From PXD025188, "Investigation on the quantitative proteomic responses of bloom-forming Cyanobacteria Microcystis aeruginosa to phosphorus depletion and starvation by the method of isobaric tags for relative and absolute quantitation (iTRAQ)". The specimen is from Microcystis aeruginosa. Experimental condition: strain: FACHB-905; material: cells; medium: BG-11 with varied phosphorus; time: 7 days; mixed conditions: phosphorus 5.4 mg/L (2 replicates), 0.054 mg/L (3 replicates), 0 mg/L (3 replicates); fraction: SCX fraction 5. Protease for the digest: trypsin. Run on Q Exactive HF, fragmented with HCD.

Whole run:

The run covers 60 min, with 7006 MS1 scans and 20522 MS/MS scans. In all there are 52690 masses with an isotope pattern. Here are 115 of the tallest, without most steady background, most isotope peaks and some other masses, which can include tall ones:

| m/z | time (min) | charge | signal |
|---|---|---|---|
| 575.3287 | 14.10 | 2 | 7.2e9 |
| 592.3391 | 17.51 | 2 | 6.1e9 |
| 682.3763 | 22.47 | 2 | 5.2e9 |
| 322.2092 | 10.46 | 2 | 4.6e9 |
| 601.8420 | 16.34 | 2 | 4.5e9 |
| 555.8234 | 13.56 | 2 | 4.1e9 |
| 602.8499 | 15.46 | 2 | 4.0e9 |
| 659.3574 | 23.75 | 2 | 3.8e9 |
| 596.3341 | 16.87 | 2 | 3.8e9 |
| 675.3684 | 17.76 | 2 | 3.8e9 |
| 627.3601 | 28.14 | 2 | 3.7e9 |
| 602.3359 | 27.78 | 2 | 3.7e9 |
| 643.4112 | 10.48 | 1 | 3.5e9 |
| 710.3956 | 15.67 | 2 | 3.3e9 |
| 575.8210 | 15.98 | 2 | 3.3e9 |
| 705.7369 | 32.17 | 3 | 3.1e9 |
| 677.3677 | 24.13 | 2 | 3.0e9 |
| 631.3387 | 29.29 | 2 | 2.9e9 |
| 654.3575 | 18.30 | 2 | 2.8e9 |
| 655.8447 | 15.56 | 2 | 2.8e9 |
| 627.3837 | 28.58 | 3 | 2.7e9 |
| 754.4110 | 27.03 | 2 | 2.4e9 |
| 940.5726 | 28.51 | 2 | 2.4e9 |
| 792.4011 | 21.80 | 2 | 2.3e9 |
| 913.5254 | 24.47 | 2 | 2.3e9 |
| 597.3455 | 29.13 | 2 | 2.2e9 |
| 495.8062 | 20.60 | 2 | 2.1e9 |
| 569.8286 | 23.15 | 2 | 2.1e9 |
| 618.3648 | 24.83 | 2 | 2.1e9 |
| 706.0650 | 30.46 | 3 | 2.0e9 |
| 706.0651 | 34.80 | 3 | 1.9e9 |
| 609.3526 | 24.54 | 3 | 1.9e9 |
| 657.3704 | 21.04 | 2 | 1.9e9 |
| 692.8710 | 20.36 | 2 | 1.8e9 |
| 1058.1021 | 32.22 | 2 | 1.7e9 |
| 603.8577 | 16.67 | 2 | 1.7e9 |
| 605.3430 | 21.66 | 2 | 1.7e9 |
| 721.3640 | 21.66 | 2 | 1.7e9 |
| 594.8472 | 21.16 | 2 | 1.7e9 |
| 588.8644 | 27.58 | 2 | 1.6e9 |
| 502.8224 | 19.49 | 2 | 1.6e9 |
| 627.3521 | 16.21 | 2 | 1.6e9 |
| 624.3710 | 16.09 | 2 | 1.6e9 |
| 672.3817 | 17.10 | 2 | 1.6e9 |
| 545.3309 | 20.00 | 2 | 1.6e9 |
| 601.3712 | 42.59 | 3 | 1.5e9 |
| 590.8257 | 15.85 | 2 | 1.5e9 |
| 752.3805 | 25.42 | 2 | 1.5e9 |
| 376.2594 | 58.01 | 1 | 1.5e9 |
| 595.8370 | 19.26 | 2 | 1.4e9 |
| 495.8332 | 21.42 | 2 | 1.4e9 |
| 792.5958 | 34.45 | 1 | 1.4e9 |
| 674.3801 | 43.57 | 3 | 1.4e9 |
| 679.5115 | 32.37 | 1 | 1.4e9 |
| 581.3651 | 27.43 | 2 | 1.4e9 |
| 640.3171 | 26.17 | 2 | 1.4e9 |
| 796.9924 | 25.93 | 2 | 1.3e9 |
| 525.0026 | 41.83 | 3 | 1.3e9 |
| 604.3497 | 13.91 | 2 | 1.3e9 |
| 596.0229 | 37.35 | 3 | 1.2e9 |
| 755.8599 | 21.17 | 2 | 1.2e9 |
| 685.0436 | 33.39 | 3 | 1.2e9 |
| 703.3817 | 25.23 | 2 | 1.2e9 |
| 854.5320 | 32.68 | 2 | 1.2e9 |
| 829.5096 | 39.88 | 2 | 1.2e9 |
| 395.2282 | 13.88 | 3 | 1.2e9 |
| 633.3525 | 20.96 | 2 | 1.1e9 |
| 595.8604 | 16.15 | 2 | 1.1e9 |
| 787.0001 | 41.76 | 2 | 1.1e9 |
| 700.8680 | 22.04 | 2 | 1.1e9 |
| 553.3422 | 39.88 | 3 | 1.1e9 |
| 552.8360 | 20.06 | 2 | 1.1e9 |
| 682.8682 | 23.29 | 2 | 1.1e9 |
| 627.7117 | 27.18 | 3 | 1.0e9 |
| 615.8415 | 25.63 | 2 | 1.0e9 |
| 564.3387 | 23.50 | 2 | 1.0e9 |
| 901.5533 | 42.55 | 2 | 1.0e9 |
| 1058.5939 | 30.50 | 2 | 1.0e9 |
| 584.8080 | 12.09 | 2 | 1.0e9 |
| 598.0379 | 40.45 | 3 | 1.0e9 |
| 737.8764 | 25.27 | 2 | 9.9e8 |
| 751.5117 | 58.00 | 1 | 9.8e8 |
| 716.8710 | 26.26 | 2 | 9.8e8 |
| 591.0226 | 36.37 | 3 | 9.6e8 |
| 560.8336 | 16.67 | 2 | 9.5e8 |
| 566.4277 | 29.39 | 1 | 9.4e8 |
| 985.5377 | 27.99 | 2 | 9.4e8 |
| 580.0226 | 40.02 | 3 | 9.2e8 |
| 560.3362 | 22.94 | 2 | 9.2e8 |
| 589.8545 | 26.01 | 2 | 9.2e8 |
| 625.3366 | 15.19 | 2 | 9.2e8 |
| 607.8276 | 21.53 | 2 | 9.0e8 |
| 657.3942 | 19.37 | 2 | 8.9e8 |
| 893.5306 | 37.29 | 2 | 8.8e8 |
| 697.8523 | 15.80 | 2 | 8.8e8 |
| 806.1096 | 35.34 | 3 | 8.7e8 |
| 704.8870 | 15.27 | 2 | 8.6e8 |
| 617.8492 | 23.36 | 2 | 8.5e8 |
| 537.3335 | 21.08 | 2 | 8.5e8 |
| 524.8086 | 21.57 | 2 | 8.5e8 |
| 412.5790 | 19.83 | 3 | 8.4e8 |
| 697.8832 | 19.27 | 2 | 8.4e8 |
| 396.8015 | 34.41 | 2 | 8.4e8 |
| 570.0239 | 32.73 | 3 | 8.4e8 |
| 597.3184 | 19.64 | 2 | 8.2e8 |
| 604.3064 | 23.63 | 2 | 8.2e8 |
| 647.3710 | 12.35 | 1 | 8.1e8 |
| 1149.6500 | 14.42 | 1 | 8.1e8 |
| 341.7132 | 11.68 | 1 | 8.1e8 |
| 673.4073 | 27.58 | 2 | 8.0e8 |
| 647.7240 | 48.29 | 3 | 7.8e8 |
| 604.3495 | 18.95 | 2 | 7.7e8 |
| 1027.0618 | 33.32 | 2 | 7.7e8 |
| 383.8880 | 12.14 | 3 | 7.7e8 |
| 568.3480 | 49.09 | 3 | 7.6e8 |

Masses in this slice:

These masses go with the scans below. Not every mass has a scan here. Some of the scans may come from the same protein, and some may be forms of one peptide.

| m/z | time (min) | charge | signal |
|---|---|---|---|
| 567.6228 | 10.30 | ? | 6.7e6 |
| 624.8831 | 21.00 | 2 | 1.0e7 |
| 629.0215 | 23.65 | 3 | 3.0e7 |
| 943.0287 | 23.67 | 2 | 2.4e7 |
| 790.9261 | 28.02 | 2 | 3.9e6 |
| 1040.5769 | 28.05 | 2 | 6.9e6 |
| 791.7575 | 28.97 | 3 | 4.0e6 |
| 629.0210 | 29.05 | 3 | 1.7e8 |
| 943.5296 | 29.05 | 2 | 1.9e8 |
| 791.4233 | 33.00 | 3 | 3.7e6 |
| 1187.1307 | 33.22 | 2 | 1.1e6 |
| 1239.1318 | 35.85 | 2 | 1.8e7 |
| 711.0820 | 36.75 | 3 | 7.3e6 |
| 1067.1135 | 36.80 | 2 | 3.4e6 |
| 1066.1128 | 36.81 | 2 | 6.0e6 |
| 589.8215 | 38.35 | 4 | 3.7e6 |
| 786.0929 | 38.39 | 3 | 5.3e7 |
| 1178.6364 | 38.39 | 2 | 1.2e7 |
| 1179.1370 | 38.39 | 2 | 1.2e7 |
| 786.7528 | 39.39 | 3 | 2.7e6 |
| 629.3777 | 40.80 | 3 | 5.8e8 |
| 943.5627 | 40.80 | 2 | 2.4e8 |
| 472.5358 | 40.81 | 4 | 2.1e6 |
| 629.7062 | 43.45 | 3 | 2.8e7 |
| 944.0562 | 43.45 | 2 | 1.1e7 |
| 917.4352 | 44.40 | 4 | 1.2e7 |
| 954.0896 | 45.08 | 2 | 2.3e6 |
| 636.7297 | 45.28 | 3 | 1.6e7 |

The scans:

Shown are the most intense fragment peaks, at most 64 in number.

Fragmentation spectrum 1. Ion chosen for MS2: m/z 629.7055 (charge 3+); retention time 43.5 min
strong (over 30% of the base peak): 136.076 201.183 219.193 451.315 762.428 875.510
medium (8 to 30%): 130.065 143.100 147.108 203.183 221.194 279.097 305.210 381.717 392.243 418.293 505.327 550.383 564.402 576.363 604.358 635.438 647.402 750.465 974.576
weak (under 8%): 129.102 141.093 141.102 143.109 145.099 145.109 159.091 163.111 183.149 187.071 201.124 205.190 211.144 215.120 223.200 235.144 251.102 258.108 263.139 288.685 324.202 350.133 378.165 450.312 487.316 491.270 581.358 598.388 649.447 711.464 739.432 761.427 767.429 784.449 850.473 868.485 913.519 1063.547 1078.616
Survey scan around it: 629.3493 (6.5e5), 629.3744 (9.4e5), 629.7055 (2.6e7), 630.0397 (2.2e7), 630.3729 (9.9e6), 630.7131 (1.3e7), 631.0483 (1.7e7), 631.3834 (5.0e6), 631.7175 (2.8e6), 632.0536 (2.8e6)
Potential peptides:
1. (itraq8)-SLAAN(deam)IVYDALK(itraq8) (confidence 0.99)
From: Small ribosomal subunit protein uS7 (rpsG, B0JSE2)
Assignments:
136.076  imm(Y)
187.071  int. AN(deam)
235.144  int. VY-CO
251.102  int. YD-CO
258.108  int. AAN(deam)
263.139  int. VY
279.097  int. YD
305.210  whole tag
350.133  int. YDA
378.165  int. VYD
392.243  b1
451.315  y1
487.316  b2-H2O
505.327  b2
564.402  y2
576.363  b3
635.438  y3
647.402  b4
739.432  y11-H2O++
750.465  y4
762.428  b5
875.510  b6
913.519  y5
974.576  b7

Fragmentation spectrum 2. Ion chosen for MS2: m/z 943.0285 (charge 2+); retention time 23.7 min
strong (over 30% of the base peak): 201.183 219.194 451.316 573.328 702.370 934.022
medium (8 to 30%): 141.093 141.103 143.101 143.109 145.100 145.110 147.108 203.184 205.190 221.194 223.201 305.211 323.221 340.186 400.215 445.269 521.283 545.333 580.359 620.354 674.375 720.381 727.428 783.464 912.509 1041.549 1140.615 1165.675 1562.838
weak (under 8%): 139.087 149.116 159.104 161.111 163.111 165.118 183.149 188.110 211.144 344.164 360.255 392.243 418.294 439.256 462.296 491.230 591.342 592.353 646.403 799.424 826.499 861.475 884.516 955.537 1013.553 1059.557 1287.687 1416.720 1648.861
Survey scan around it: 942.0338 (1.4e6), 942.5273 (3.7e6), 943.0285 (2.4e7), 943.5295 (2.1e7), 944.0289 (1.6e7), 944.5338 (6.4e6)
Potential peptides:
1. (itraq8)-TGQEPLEVFEK(itraq8) (confidence 0.99)
From: Small ribosomal subunit protein uS7 (rpsG, B0JSE2)
Assignments:
305.211  whole tag
340.186  int. EPL
439.256  int. PLEV
445.269  b2-H2O
451.316  y1
573.328  b3-H2O
580.359  y2
591.342  b3
702.370  b4-H2O
720.381  b4
727.428  y3
799.424  b5-H2O
826.499  y4
912.509  b6-H2O
934.022  precursor-H2O++
955.537  y5
1041.549  b7-H2O
1059.557  b7
1140.615  b8-H2O
1165.675  y7
1287.687  b9-H2O
1416.720  b10-H2O

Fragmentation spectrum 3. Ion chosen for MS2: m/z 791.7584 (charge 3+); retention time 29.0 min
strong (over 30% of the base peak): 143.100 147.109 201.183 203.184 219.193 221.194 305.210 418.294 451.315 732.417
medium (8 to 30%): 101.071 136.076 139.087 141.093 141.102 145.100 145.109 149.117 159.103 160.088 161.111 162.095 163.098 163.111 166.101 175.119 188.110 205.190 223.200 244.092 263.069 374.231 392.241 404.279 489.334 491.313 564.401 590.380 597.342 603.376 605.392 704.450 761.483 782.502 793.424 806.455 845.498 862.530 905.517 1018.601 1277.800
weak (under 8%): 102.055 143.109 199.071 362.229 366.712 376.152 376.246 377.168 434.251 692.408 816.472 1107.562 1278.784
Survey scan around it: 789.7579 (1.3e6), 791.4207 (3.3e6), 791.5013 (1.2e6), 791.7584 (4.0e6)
Potential peptides:
1. (itraq8)-LANEIM(ox)DAANETGGTIK(itraq8) picked at isotope +1 (confidence 0.95)
From: Small ribosomal subunit protein uS7 (rpsG, B0JSE2)
Assignments:
102.055  imm(E)
305.210  whole tag
376.152  int. IM(ox)D
418.294  b1
451.315  y1
489.334  b2
564.401  y2
603.376  b3
704.450  y4-H2O
732.417  b4
761.483  y5-H2O
845.498  b5
862.530  y6-H2O
1107.562  b7

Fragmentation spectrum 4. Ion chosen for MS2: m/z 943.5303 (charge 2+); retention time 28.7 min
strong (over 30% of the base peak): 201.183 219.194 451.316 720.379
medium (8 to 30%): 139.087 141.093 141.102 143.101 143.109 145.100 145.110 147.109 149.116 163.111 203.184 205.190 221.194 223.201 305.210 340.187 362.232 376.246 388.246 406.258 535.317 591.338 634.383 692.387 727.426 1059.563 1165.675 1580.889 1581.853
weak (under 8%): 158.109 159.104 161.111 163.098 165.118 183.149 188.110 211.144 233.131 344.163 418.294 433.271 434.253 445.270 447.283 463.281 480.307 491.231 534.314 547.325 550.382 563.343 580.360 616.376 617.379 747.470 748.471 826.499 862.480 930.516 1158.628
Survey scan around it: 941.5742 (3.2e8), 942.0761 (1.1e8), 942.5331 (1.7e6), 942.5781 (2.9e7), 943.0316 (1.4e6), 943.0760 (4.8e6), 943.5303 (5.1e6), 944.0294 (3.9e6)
Potential peptides:
1. (itraq8)-TGQEPLEVFEK(itraq8) picked at isotope +1 (confidence 0.99)
From: Small ribosomal subunit protein uS7 (rpsG, B0JSE2)
Assignments:
305.210  whole tag
340.187  int. EPL
406.258  b1
445.270  b2-H2O
451.316  y1
463.281  b2
563.343  a3
580.360  y2
591.338  b3
692.387  a4
720.379  b4
727.426  y3
826.499  y4
930.516  b6
1059.563  b7
1158.628  b8
1165.675  y7

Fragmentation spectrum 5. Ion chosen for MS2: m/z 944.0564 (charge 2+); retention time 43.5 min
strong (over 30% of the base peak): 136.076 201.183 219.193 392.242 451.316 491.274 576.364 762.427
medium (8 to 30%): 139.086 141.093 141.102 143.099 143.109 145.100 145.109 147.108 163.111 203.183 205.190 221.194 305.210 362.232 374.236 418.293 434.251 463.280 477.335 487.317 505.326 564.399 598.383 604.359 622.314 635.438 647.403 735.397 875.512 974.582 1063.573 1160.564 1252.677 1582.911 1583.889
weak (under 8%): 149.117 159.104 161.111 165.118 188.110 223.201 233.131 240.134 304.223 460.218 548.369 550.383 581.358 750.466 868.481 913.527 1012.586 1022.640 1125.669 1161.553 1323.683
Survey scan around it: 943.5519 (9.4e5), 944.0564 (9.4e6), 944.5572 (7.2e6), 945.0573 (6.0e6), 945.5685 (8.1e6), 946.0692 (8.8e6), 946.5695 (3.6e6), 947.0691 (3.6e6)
The same neutral mass as scan 1, in a different charge state and at about the same time. Recurring here: that scan's b5, b6, b7, y1, y2, y3, y4 and y5.
Potential peptides:
1. (itraq8)-SLAAN(deam)IVYDALK(itraq8) (confidence 0.99)
From: Small ribosomal subunit protein uS7 (rpsG, B0JSE2)
Assignments:
136.076  imm(Y)
305.210  whole tag
392.242  b1
451.316  y1
477.335  a2
487.317  b2-H2O
505.326  b2
548.369  a3
564.399  y2
576.364  b3
635.438  y3
647.403  b4
750.466  y4
762.427  b5
875.512  b6
913.527  y5
974.582  b7
1012.586  y6
1125.669  y7
1252.677  b9

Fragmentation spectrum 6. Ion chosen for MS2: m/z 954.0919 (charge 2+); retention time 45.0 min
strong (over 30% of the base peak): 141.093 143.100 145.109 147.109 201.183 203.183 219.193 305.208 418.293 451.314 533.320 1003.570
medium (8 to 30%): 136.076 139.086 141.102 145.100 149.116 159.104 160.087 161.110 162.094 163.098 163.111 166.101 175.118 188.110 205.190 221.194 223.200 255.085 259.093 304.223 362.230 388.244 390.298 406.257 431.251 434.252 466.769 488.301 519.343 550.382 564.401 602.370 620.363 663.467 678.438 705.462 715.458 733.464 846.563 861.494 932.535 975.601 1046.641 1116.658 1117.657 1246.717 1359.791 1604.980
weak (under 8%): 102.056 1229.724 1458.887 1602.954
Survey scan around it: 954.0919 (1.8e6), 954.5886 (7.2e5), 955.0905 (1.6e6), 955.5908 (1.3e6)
Potential peptides:
1. (itraq8)-LDSIQAAILNIK(itraq8) (confidence 0.99)
From: Predicted pyridoxal dependent aminotransferase (MAE_37120, B0JNV4)
Assignments:
390.298  a1
418.293  b1
451.314  y1
533.320  b2
564.401  y2
620.363  b3
678.438  y3
861.494  b5
932.535  b6
1003.570  b7
1116.658  b8
1117.657  b8 isotope
1229.724  b9

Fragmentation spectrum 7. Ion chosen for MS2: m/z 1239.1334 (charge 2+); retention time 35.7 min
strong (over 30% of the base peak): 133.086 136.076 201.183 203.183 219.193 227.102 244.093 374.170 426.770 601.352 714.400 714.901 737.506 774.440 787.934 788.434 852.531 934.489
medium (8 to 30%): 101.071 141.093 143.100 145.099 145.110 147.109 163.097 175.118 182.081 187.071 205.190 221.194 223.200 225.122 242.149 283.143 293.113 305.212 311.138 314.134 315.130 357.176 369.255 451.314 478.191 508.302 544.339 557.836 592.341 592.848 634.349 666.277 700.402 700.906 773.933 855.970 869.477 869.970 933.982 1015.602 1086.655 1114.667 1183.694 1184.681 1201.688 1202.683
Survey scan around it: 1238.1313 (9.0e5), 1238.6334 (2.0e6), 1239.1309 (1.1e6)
Potential peptides:
1. (itraq8)-K(itraq8)DYVSPEFYELQDAY picked at isotope +2 (confidence 0.99)
From: NAD(P)H-quinone oxidoreductase subunit J (ndhJ, B0JSV6)
Assignments:
101.071  imm(Q)
136.076  imm(Y)
182.081  y1
305.212  whole tag
314.134  int. SPE
315.130  int. QDA
357.176  int. LQD
374.170  int. PEF
478.191  y4-H2O
666.277  int. PEFYE
714.400  b7++
714.901  b7++ isotope
737.506  b1
787.934  b8++
788.434  b8++ isotope
852.531  b2
869.477  b9++
933.982  b10++
934.489  b10++ isotope
1015.602  b3
1114.667  b4
1183.694  b5-H2O
1184.681  b5-NH3
1201.688  b5
1202.683  b5 isotope

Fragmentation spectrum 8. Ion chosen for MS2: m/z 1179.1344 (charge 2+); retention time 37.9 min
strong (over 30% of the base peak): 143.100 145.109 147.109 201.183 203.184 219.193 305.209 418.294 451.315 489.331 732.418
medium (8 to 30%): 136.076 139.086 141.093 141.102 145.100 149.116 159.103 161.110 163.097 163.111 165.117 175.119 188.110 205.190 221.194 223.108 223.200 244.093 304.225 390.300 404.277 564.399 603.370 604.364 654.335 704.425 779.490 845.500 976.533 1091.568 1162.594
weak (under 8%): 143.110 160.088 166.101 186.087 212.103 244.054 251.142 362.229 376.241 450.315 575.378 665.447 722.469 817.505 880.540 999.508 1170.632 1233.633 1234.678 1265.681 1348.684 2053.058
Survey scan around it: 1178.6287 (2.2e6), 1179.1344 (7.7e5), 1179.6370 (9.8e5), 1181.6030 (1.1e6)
Potential peptides:
1. (itraq8)-LANEIMDAANETGGTIK(itraq8) picked at isotope +1 (confidence 0.98)
From: Small ribosomal subunit protein uS7 (rpsG, B0JSE2)
Assignments:
305.209  whole tag
390.300  a1
418.294  b1
451.315  y1
489.331  b2
564.399  y2
575.378  a3
603.370  b3
665.447  y3
704.425  a4
722.469  y4
732.418  b4
779.490  y5
817.505  a5
845.500  b5
880.540  y6
976.533  b6
1091.568  b7
1162.594  b8
1233.633  b9
1265.681  y10

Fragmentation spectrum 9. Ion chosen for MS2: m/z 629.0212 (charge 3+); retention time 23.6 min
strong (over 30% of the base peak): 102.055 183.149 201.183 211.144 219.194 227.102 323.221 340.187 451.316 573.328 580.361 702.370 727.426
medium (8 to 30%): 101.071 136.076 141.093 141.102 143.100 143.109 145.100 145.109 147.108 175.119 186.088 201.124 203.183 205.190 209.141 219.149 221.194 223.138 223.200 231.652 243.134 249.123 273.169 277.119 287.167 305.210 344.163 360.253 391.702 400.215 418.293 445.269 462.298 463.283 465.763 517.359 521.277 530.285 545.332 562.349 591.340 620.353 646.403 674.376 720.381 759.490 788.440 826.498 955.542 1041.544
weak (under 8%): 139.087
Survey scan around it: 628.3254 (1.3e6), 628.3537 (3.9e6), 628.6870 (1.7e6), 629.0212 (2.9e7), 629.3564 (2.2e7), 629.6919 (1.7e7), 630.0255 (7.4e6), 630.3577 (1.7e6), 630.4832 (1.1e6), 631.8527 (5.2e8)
Same neutral mass as scan 2, in a different charge state and at about the same time. Shared peaks include scan 2's b3, b4, y1, y2, y3, y4 and y5.
Potential peptides:
1. (itraq8)-TGQEPLEVFEK(itraq8) (confidence 0.99)
From: Small ribosomal subunit protein uS7 (rpsG, B0JSE2)
Assignments:
101.071  imm(Q)
102.055  imm(E)
305.210  whole tag
340.187  int. EPL
445.269  b2-H2O
451.316  y1
463.283  b2
562.349  y2-H2O
573.328  b3-H2O
580.361  y2
591.340  b3
702.370  b4-H2O
720.381  b4
727.426  y3
826.498  y4
955.542  y5
1041.544  b7-H2O

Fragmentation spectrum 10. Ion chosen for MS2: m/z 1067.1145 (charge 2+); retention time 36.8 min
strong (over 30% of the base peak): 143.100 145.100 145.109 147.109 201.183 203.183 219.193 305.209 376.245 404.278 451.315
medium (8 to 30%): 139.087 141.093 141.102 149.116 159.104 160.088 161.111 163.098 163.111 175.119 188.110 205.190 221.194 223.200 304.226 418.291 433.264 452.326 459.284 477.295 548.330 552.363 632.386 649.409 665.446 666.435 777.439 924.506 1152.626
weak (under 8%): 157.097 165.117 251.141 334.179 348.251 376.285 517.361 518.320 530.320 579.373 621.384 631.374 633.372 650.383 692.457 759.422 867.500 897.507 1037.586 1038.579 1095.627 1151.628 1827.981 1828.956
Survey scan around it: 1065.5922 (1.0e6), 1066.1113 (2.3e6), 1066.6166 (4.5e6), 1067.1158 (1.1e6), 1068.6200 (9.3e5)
Potential peptides:
1. (itraq8)-ATATQFLNISDLTK(itraq8) picked at isotope +2 (confidence 0.98)
From: Uncharacterized protein (MAE_33720, B0JMA9)
Assignments:
305.209  whole tag
348.251  a1
376.245  b1
451.315  y1
459.284  b2-H2O
477.295  b2
530.320  b3-H2O
548.330  b3
552.363  y2
631.374  b4-H2O
665.446  y3
759.422  b5-H2O
777.439  b5
867.500  y5
924.506  b6
1037.586  b7
1151.628  b8
1152.626  b8 isotope

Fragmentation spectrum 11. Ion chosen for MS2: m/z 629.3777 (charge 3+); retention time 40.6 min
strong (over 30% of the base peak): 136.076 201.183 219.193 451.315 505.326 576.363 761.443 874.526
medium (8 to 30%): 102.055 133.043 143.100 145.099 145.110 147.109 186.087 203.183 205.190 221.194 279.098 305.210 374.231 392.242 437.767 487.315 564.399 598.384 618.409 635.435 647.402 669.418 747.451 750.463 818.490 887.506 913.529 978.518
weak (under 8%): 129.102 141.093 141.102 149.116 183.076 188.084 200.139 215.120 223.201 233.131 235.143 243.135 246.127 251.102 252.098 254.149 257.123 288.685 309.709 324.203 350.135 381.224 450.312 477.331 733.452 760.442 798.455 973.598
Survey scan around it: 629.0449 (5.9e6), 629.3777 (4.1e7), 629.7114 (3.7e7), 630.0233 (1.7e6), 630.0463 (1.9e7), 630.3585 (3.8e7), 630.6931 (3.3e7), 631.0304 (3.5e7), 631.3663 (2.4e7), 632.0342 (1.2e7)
Against scan 1, the neutral mass is about 0.98 Da lighter. Recurring here: scan 1's b2, b3, b4, y1, y2, y3, y4 and y5. Moved by the same mass: scan 1's b5 to 761.443, b6 to 874.526, b7 to 973.598.
Potential peptides:
1. (itraq8)-SLAANIVYDALK(itraq8) (confidence 0.99)
From: Small ribosomal subunit protein uS7 (rpsG, B0JSE2)
Assignments:
136.076  imm(Y)
186.087  int. AN
251.102  int. YD-CO
257.123  int. AAN
279.098  int. YD
305.210  whole tag
309.709  y3-NH3++
350.135  int. YDA
392.242  b1
451.315  y1
477.331  a2
487.315  b2-H2O
505.326  b2
564.399  y2
576.363  b3
618.409  y3-NH3
635.435  y3
647.402  b4
733.452  a5
750.463  y4
761.443  b5
874.526  b6
913.529  y5
973.598  b7

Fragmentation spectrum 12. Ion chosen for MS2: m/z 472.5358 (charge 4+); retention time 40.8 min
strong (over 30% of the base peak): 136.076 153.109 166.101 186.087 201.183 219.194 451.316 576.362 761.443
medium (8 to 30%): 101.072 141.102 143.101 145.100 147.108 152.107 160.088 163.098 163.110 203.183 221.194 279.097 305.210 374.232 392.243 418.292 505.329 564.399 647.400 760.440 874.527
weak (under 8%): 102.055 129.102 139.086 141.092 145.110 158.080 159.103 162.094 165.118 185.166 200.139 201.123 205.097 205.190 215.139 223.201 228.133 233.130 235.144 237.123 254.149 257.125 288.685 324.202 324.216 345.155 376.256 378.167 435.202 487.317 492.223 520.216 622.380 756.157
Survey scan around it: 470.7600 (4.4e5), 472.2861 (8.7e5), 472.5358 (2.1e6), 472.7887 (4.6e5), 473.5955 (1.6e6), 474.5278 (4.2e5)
Potential peptides:
1. (itraq8)-SLAANIVYDALK(itraq8) picked at isotope +1 (confidence 0.99)
From: Small ribosomal subunit protein uS7 (rpsG, B0JSE2)
Assignments:
136.076  imm(Y)
257.125  int. AAN
305.210  whole tag
378.167  int. VYD
392.243  b1
451.316  y1
487.317  b2-H2O
505.329  b2
564.399  y2
576.362  b3
647.400  b4
761.443  b5
874.527  b6

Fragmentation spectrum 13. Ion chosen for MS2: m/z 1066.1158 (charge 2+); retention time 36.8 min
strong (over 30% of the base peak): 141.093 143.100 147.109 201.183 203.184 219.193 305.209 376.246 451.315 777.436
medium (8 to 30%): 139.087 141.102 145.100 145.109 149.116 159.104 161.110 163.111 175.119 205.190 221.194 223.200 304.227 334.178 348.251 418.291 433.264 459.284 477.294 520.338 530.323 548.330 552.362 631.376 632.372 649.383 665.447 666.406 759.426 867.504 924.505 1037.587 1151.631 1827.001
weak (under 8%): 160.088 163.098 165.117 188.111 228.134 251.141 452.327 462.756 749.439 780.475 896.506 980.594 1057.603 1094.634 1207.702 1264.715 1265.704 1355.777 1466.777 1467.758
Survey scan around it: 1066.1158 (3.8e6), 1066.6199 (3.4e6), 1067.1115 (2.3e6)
Potential peptides:
1. (itraq8)-ATATQFLNISDLTK(itraq8) (confidence 0.99)
From: Uncharacterized protein (MAE_33720, B0JMA9)
Assignments:
228.134  int. LN
305.209  whole tag
348.251  a1
376.246  b1
451.315  y1
459.284  b2-H2O
477.294  b2
520.338  a3
530.323  b3-H2O
548.330  b3
552.362  y2
631.376  b4-H2O
649.383  b4
665.447  y3
749.439  a5
759.426  b5-H2O
777.436  b5
780.475  y4
867.504  y5
896.506  a6
924.505  b6
980.594  y6
1037.587  b7
1057.603  precursor-NH3++
1094.634  y7
1151.631  b8
1207.702  y8
1264.715  b9
1466.777  b11

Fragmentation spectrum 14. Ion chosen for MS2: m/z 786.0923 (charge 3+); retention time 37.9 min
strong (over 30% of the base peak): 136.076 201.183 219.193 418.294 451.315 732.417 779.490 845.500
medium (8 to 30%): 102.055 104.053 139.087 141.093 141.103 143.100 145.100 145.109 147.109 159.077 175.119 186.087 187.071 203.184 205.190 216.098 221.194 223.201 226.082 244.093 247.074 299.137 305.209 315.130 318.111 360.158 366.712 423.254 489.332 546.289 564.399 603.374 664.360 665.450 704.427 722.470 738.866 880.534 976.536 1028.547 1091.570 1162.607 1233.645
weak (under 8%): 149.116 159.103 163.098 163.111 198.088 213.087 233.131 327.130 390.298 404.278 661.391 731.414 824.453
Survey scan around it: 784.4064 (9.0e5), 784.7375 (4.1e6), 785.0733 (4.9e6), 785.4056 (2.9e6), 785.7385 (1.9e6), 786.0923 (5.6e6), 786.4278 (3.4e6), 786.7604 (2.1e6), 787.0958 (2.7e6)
Potential peptides:
1. (itraq8)-LANEIMDAANETGGTIK(itraq8) (confidence 0.99)
From: Small ribosomal subunit protein uS7 (rpsG, B0JSE2)
Assignments:
102.055  imm(E)
104.053  imm(M)
159.077  int. TG
186.087  int. AN
187.071  int. DA
198.088  int. TGG-H2O
216.098  int. TGG
226.082  int. NE-H2O
244.093  int. NE
247.074  int. MD
305.209  whole tag
315.130  int. ANE
318.111  int. MDA
360.158  int. IMD
390.298  a1
418.294  b1
451.315  y1
489.332  b2
564.399  y2
603.374  b3
665.450  y3
722.470  y4
732.417  b4
779.490  y5
845.500  b5
880.534  y6
976.536  b6
1091.570  b7
1162.607  b8
1233.645  b9

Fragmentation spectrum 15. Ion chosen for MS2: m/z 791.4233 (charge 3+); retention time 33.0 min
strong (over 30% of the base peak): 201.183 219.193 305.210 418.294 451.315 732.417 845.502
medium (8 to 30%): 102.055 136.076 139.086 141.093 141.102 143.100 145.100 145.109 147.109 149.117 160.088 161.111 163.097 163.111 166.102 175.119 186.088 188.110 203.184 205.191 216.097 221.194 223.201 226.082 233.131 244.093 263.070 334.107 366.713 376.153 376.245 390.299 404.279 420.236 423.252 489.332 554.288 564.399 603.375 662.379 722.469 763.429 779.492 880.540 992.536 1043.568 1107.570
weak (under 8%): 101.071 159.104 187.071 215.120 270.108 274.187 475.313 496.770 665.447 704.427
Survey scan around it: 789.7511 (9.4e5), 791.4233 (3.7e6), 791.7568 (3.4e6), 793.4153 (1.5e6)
Relative to scan 14, this peptide measures about 15.99 Da heavier. Recurring here: scan 14's b4, b5, y1, y2, y3, y4, y5 and y6. Shifted by that mass: scan 14's b6 to 992.536, b7 to 1107.570.
Potential peptides:
1. (itraq8)-LANEIM(ox)DAANETGGTIK(itraq8) (confidence 0.99)
From: Small ribosomal subunit protein uS7 (rpsG, B0JSE2)
Assignments:
102.055  imm(E)
216.097  int. TGG
274.187  y2-NH3++
305.210  whole tag
334.107  int. M(ox)DA
376.153  int. IM(ox)D
390.299  a1
418.294  b1
451.315  y1
489.332  b2
564.399  y2
603.375  b3
665.447  y3
704.427  a4
722.469  y4
732.417  b4
779.492  y5
845.502  b5
880.540  y6
992.536  b6
1043.568  b7-CH4SO
1107.570  b7

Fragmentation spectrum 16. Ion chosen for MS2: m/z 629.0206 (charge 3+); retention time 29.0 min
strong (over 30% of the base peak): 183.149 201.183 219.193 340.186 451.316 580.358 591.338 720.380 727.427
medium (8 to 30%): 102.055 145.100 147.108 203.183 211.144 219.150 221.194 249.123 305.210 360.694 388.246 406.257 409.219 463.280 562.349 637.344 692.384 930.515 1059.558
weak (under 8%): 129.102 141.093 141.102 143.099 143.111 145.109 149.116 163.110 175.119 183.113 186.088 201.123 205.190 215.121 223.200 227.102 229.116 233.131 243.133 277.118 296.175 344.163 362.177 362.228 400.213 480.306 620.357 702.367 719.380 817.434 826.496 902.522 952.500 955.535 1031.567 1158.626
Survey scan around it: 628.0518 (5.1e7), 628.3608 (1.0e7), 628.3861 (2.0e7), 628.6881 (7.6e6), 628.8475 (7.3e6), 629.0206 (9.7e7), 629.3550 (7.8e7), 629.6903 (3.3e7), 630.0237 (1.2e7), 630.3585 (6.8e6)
The same precursor as scan 9, but 5 min later. Shared peaks include scan 9's b2, b3, b4, y1, y2, y3, y4 and y5.
Potential peptides:
1. (itraq8)-TGQEPLEVFEK(itraq8) (confidence 0.99)
From: Small ribosomal subunit protein uS7 (rpsG, B0JSE2)
Assignments:
102.055  imm(E)
183.149  int. PL-CO
186.088  int. GQ
201.123  int. EV-CO
211.144  int. PL
227.102  int. EP
229.116  int. EV
243.133  int. LE
249.123  int. FE-CO
277.118  int. FE
305.210  whole tag
340.186  int. EPL
406.257  b1
451.316  y1
463.280  b2
562.349  y2-H2O
580.358  y2
591.338  b3
692.384  a4
702.367  b4-H2O
720.380  b4
727.427  y3
817.434  b5
826.496  y4
902.522  a6
930.515  b6
955.535  y5
1031.567  a7
1059.558  b7
1158.626  b8

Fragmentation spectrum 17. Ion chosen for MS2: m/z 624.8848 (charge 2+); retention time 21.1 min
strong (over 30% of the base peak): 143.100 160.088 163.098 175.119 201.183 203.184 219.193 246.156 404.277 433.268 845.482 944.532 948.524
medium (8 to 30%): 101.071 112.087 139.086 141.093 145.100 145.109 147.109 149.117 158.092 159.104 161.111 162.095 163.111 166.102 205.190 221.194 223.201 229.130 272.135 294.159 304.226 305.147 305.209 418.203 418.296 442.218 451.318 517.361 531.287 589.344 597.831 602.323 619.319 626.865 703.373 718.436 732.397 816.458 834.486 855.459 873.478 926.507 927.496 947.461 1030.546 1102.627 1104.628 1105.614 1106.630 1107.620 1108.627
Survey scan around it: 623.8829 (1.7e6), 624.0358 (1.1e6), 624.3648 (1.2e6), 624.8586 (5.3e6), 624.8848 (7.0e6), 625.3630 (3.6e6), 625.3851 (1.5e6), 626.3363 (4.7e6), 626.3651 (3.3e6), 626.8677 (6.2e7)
Potential peptides:
1. (itraq8)-VLLTQTNR (confidence 0.60)
2. something unlisted (confidence 0.40)
From: Resolvase-like protein (MAE_43320, B0JSJ6), if the peptide is right
Assignments:
101.071  imm(Q)
112.087  imm(R-NH3)
158.092  y1-NH3
175.119  y1
272.135  y2-NH3
305.209  whole tag
404.277  b1
517.361  b2
619.319  y5
732.397  y6
845.482  y7

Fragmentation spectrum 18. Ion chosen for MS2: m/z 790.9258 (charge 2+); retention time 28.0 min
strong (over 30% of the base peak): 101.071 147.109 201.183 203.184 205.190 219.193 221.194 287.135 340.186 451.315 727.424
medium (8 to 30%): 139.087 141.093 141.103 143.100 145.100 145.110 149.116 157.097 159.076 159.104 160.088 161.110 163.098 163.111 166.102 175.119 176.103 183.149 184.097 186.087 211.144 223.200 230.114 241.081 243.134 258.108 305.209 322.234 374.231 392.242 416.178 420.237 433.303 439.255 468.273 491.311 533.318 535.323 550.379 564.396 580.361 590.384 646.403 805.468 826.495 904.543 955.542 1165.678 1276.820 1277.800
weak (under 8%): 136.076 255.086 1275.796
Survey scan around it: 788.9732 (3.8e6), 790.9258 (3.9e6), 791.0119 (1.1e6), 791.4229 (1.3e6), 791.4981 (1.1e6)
Relative to scan 16, the neutral mass is about 304.20 Da lighter. The peaks in common include scan 16's y1, y2, y3, y4 and y5. Moved by the same mass: that scan's b2 to 159.076, b3 to 287.135, b4 to 416.178.
Potential peptides:
1. TGQEPLEVFEK(itraq8) (confidence 0.99)
From: Small ribosomal subunit protein uS7 (rpsG, B0JSE2)
Assignments:
101.071  imm(Q)
159.076  b2
287.135  b3
416.178  b4
451.315  y1
580.361  y2
727.424  y3
826.495  y4
955.542  y5
1165.678  y7

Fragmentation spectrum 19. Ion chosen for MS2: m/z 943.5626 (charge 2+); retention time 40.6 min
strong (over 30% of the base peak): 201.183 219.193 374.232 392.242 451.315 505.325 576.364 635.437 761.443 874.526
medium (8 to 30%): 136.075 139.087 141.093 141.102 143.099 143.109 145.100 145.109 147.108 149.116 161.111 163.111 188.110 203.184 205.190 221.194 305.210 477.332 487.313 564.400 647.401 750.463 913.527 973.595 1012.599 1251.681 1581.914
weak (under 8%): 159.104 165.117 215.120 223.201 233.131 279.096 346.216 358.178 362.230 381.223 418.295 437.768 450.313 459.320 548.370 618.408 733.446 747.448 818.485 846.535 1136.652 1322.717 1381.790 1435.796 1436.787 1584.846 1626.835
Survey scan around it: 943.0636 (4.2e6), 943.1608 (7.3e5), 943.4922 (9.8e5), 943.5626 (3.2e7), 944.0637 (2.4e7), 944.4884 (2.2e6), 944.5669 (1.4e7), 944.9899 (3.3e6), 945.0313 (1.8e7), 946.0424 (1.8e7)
Same neutral mass as scan 11, at another charge and at about the same time. Shared peaks include that scan's b5, b6, b7, y1, y2, y3, y4 and y5.
Potential peptides:
1. (itraq8)-SLAANIVYDALK(itraq8) (confidence 0.99)
From: Small ribosomal subunit protein uS7 (rpsG, B0JSE2)
Assignments:
136.075  imm(Y)
279.096  int. YD
305.210  whole tag
392.242  b1
451.315  y1
477.332  a2
487.313  b2-H2O
505.325  b2
548.370  a3
564.400  y2
576.364  b3
618.408  y3-NH3
635.437  y3
647.401  b4
733.446  a5
750.463  y4
761.443  b5
846.535  a6
874.526  b6
913.527  y5
973.595  b7
1012.599  y6
1136.652  b8
1251.681  b9
1322.717  b10
1381.790  y10
1435.796  b11
1436.787  b11 isotope

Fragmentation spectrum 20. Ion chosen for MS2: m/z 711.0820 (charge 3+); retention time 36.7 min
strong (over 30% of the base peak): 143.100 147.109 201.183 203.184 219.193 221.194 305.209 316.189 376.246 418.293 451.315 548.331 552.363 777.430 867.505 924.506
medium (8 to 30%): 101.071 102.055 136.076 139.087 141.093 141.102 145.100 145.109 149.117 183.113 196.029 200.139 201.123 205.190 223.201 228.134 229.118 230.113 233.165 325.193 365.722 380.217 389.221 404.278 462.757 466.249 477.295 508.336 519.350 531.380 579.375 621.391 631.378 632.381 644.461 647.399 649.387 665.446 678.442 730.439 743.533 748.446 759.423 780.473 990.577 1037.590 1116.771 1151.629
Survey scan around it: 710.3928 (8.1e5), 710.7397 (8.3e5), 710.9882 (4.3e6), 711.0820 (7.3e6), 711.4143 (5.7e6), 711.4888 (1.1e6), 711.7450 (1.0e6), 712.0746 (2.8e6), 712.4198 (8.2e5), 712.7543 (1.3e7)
The same neutral mass as scan 13, at another charge and at about the same time. Recurring here: that scan's b6, b7, b8, y1, y2, y3, y4 and y5.
Potential peptides:
1. (itraq8)-ATATQFLNISDLTK(itraq8) (confidence 0.90)
From: Uncharacterized protein (MAE_33720, B0JMA9)
Assignments:
101.071  imm(Q)
305.209  whole tag
376.246  b1
451.315  y1
477.295  b2
548.331  b3
552.363  y2
665.446  y3
759.423  b5-H2O
777.430  b5
780.473  y4
867.505  y5
924.506  b6
1037.590  b7
1151.629  b8

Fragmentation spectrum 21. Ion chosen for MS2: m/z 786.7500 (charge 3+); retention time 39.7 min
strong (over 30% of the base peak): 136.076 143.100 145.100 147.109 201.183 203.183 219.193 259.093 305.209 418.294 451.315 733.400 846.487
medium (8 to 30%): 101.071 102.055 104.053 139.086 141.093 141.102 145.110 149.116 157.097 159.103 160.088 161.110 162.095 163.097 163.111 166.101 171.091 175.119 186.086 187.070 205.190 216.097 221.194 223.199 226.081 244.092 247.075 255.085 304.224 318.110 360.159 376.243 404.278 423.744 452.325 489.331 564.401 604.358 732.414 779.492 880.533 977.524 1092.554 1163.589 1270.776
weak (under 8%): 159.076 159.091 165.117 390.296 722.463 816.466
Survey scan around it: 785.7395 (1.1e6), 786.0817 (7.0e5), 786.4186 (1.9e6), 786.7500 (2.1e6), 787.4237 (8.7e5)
Potential peptides:
1. (itraq8)-LAN(deam)EIMDAANETGGTIK(itraq8) picked at isotope +1 (confidence 0.65)
2. (itraq8)-LAN(deam)EIMDAAN(deam)ETGGTIK(itraq8) (confidence 0.20)
From: Small ribosomal subunit protein uS7 (rpsG, B0JSE2)
Assignments (best match):
102.055  imm(E)
104.053  imm(M)
216.097  int. TGG
305.209  whole tag
318.110  int. MDA
360.159  int. IMD
390.296  a1
418.294  b1
451.315  y1
489.331  b2
564.401  y2
604.358  b3
722.463  y4
733.400  b4
779.492  y5
846.487  b5
880.533  y6
977.524  b6
1092.554  b7
1163.589  b8

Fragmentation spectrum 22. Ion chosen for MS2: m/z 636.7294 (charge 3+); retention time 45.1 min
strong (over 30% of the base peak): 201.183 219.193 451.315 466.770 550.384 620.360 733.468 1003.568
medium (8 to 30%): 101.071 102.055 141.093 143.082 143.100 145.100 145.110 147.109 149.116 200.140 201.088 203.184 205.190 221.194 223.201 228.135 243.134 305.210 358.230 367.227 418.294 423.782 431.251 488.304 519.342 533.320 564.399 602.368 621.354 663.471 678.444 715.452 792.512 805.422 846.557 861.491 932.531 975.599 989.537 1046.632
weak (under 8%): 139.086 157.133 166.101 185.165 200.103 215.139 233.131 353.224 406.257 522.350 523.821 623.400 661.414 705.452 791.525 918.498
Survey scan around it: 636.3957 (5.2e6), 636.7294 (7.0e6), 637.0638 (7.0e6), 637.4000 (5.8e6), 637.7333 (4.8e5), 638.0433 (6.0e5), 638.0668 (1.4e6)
Potential peptides:
1. (itraq8)-LDSIQAAILNIK(itraq8) picked at isotope +1 (confidence 0.99)
From: Predicted pyridoxal dependent aminotransferase (MAE_37120, B0JNV4)
Assignments:
101.071  imm(Q)
305.210  whole tag
418.294  b1
451.315  y1
533.320  b2
564.399  y2
661.414  y3-NH3
678.444  y3
791.525  y4
861.491  b5
932.531  b6
1003.568  b7

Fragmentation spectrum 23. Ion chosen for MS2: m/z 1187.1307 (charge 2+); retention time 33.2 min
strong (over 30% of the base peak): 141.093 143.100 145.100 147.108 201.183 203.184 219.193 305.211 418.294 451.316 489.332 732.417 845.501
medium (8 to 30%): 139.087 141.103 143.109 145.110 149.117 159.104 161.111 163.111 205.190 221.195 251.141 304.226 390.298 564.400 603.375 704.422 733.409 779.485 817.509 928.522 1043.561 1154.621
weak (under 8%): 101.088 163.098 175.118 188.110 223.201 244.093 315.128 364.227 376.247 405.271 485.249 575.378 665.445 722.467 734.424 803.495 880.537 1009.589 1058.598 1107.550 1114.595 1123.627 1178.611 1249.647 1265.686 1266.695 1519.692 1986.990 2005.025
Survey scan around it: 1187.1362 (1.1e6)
Potential peptides:
1. (itraq8)-LANEIM(ox)DAANETGGTIK(itraq8) picked at isotope +1 (confidence 0.99)
From: Small ribosomal subunit protein uS7 (rpsG, B0JSE2)
Assignments:
305.211  whole tag
315.128  int. ANE
390.298  a1
418.294  b1
451.316  y1
489.332  b2
564.400  y2
575.378  a3
603.375  b3
665.445  y3
704.422  a4
722.467  y4
732.417  b4
779.485  y5
817.509  a5
845.501  b5
880.537  y6
1009.589  y7
1043.561  b7-CH4SO
1107.550  b7
1114.595  b8-CH4SO
1123.627  y8
1178.611  b8
1249.647  b9
1265.686  y10
1266.695  y10 isotope

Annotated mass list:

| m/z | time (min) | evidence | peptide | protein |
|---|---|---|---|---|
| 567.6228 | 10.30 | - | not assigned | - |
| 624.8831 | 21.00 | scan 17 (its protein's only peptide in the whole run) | (itraq8)-VLLTQTNR (uncertain) | Resolvase-like protein (B0JSJ6), if the peptide is right (rests on one peptide) |
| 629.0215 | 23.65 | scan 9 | (itraq8)-TGQEPLEVFEK(itraq8) | rpsG |
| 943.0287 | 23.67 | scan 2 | (itraq8)-TGQEPLEVFEK(itraq8) | rpsG |
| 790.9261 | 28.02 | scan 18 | TGQEPLEVFEK(itraq8) | rpsG |
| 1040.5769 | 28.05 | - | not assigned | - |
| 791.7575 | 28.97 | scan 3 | (itraq8)-LANEIM(ox)DAANETGGTIK(itraq8) picked at isotope +1 | rpsG |
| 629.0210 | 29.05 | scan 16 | (itraq8)-TGQEPLEVFEK(itraq8) | rpsG |
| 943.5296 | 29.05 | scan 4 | (itraq8)-TGQEPLEVFEK(itraq8) picked at isotope +1 | rpsG |
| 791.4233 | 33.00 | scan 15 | (itraq8)-LANEIM(ox)DAANETGGTIK(itraq8) | rpsG |
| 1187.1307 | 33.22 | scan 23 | (itraq8)-LANEIM(ox)DAANETGGTIK(itraq8) picked at isotope +1 | rpsG |
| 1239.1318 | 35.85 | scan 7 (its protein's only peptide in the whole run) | (itraq8)-K(itraq8)DYVSPEFYELQDAY picked at isotope +2 | ndhJ (rests on one peptide) |
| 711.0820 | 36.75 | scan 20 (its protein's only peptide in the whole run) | (itraq8)-ATATQFLNISDLTK(itraq8) | Uncharacterized protein (B0JMA9) (rests on one peptide) |
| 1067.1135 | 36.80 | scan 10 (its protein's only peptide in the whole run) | (itraq8)-ATATQFLNISDLTK(itraq8) picked at isotope +2 | Uncharacterized protein (B0JMA9) (rests on one peptide) |
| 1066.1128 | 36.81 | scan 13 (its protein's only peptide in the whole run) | (itraq8)-ATATQFLNISDLTK(itraq8) | Uncharacterized protein (B0JMA9) (rests on one peptide) |
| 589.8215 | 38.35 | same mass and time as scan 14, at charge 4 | (itraq8)-LANEIMDAANETGGTIK(itraq8) | rpsG |
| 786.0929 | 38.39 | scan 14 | (itraq8)-LANEIMDAANETGGTIK(itraq8) | rpsG |
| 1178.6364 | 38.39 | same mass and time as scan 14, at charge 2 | (itraq8)-LANEIMDAANETGGTIK(itraq8) | rpsG |
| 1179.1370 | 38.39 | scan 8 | (itraq8)-LANEIMDAANETGGTIK(itraq8) picked at isotope +1 | rpsG |
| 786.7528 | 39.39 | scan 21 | (itraq8)-LAN(deam)EIMDAANETGGTIK(itraq8) picked at isotope +1 (uncertain) | rpsG |
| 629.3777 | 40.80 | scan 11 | (itraq8)-SLAANIVYDALK(itraq8) | rpsG |
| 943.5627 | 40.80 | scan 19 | (itraq8)-SLAANIVYDALK(itraq8) | rpsG |
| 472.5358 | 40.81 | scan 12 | (itraq8)-SLAANIVYDALK(itraq8) picked at isotope +1 | rpsG |
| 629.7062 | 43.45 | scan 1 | (itraq8)-SLAAN(deam)IVYDALK(itraq8) | rpsG |
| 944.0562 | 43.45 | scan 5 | (itraq8)-SLAAN(deam)IVYDALK(itraq8) | rpsG |
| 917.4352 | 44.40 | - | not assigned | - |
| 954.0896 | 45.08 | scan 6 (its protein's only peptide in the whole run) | (itraq8)-LDSIQAAILNIK(itraq8) | Predicted pyridoxal dependent aminotransferase (B0JNV4) (rests on one peptide) |
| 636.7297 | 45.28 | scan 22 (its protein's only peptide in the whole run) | (itraq8)-LDSIQAAILNIK(itraq8) picked at isotope +1 | Predicted pyridoxal dependent aminotransferase (B0JNV4) (rests on one peptide) |

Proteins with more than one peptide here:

- Scans 1, 2, 3, 4, 5, 8, 9, 11, 12, 14, 15, 16, 18, 19, 21 and 23: 3 peptides of Small ribosomal subunit protein uS7 (rpsG, B0JSE2). These scans cover residues 37-48, 54-64 and 120-136 of its 156 residues.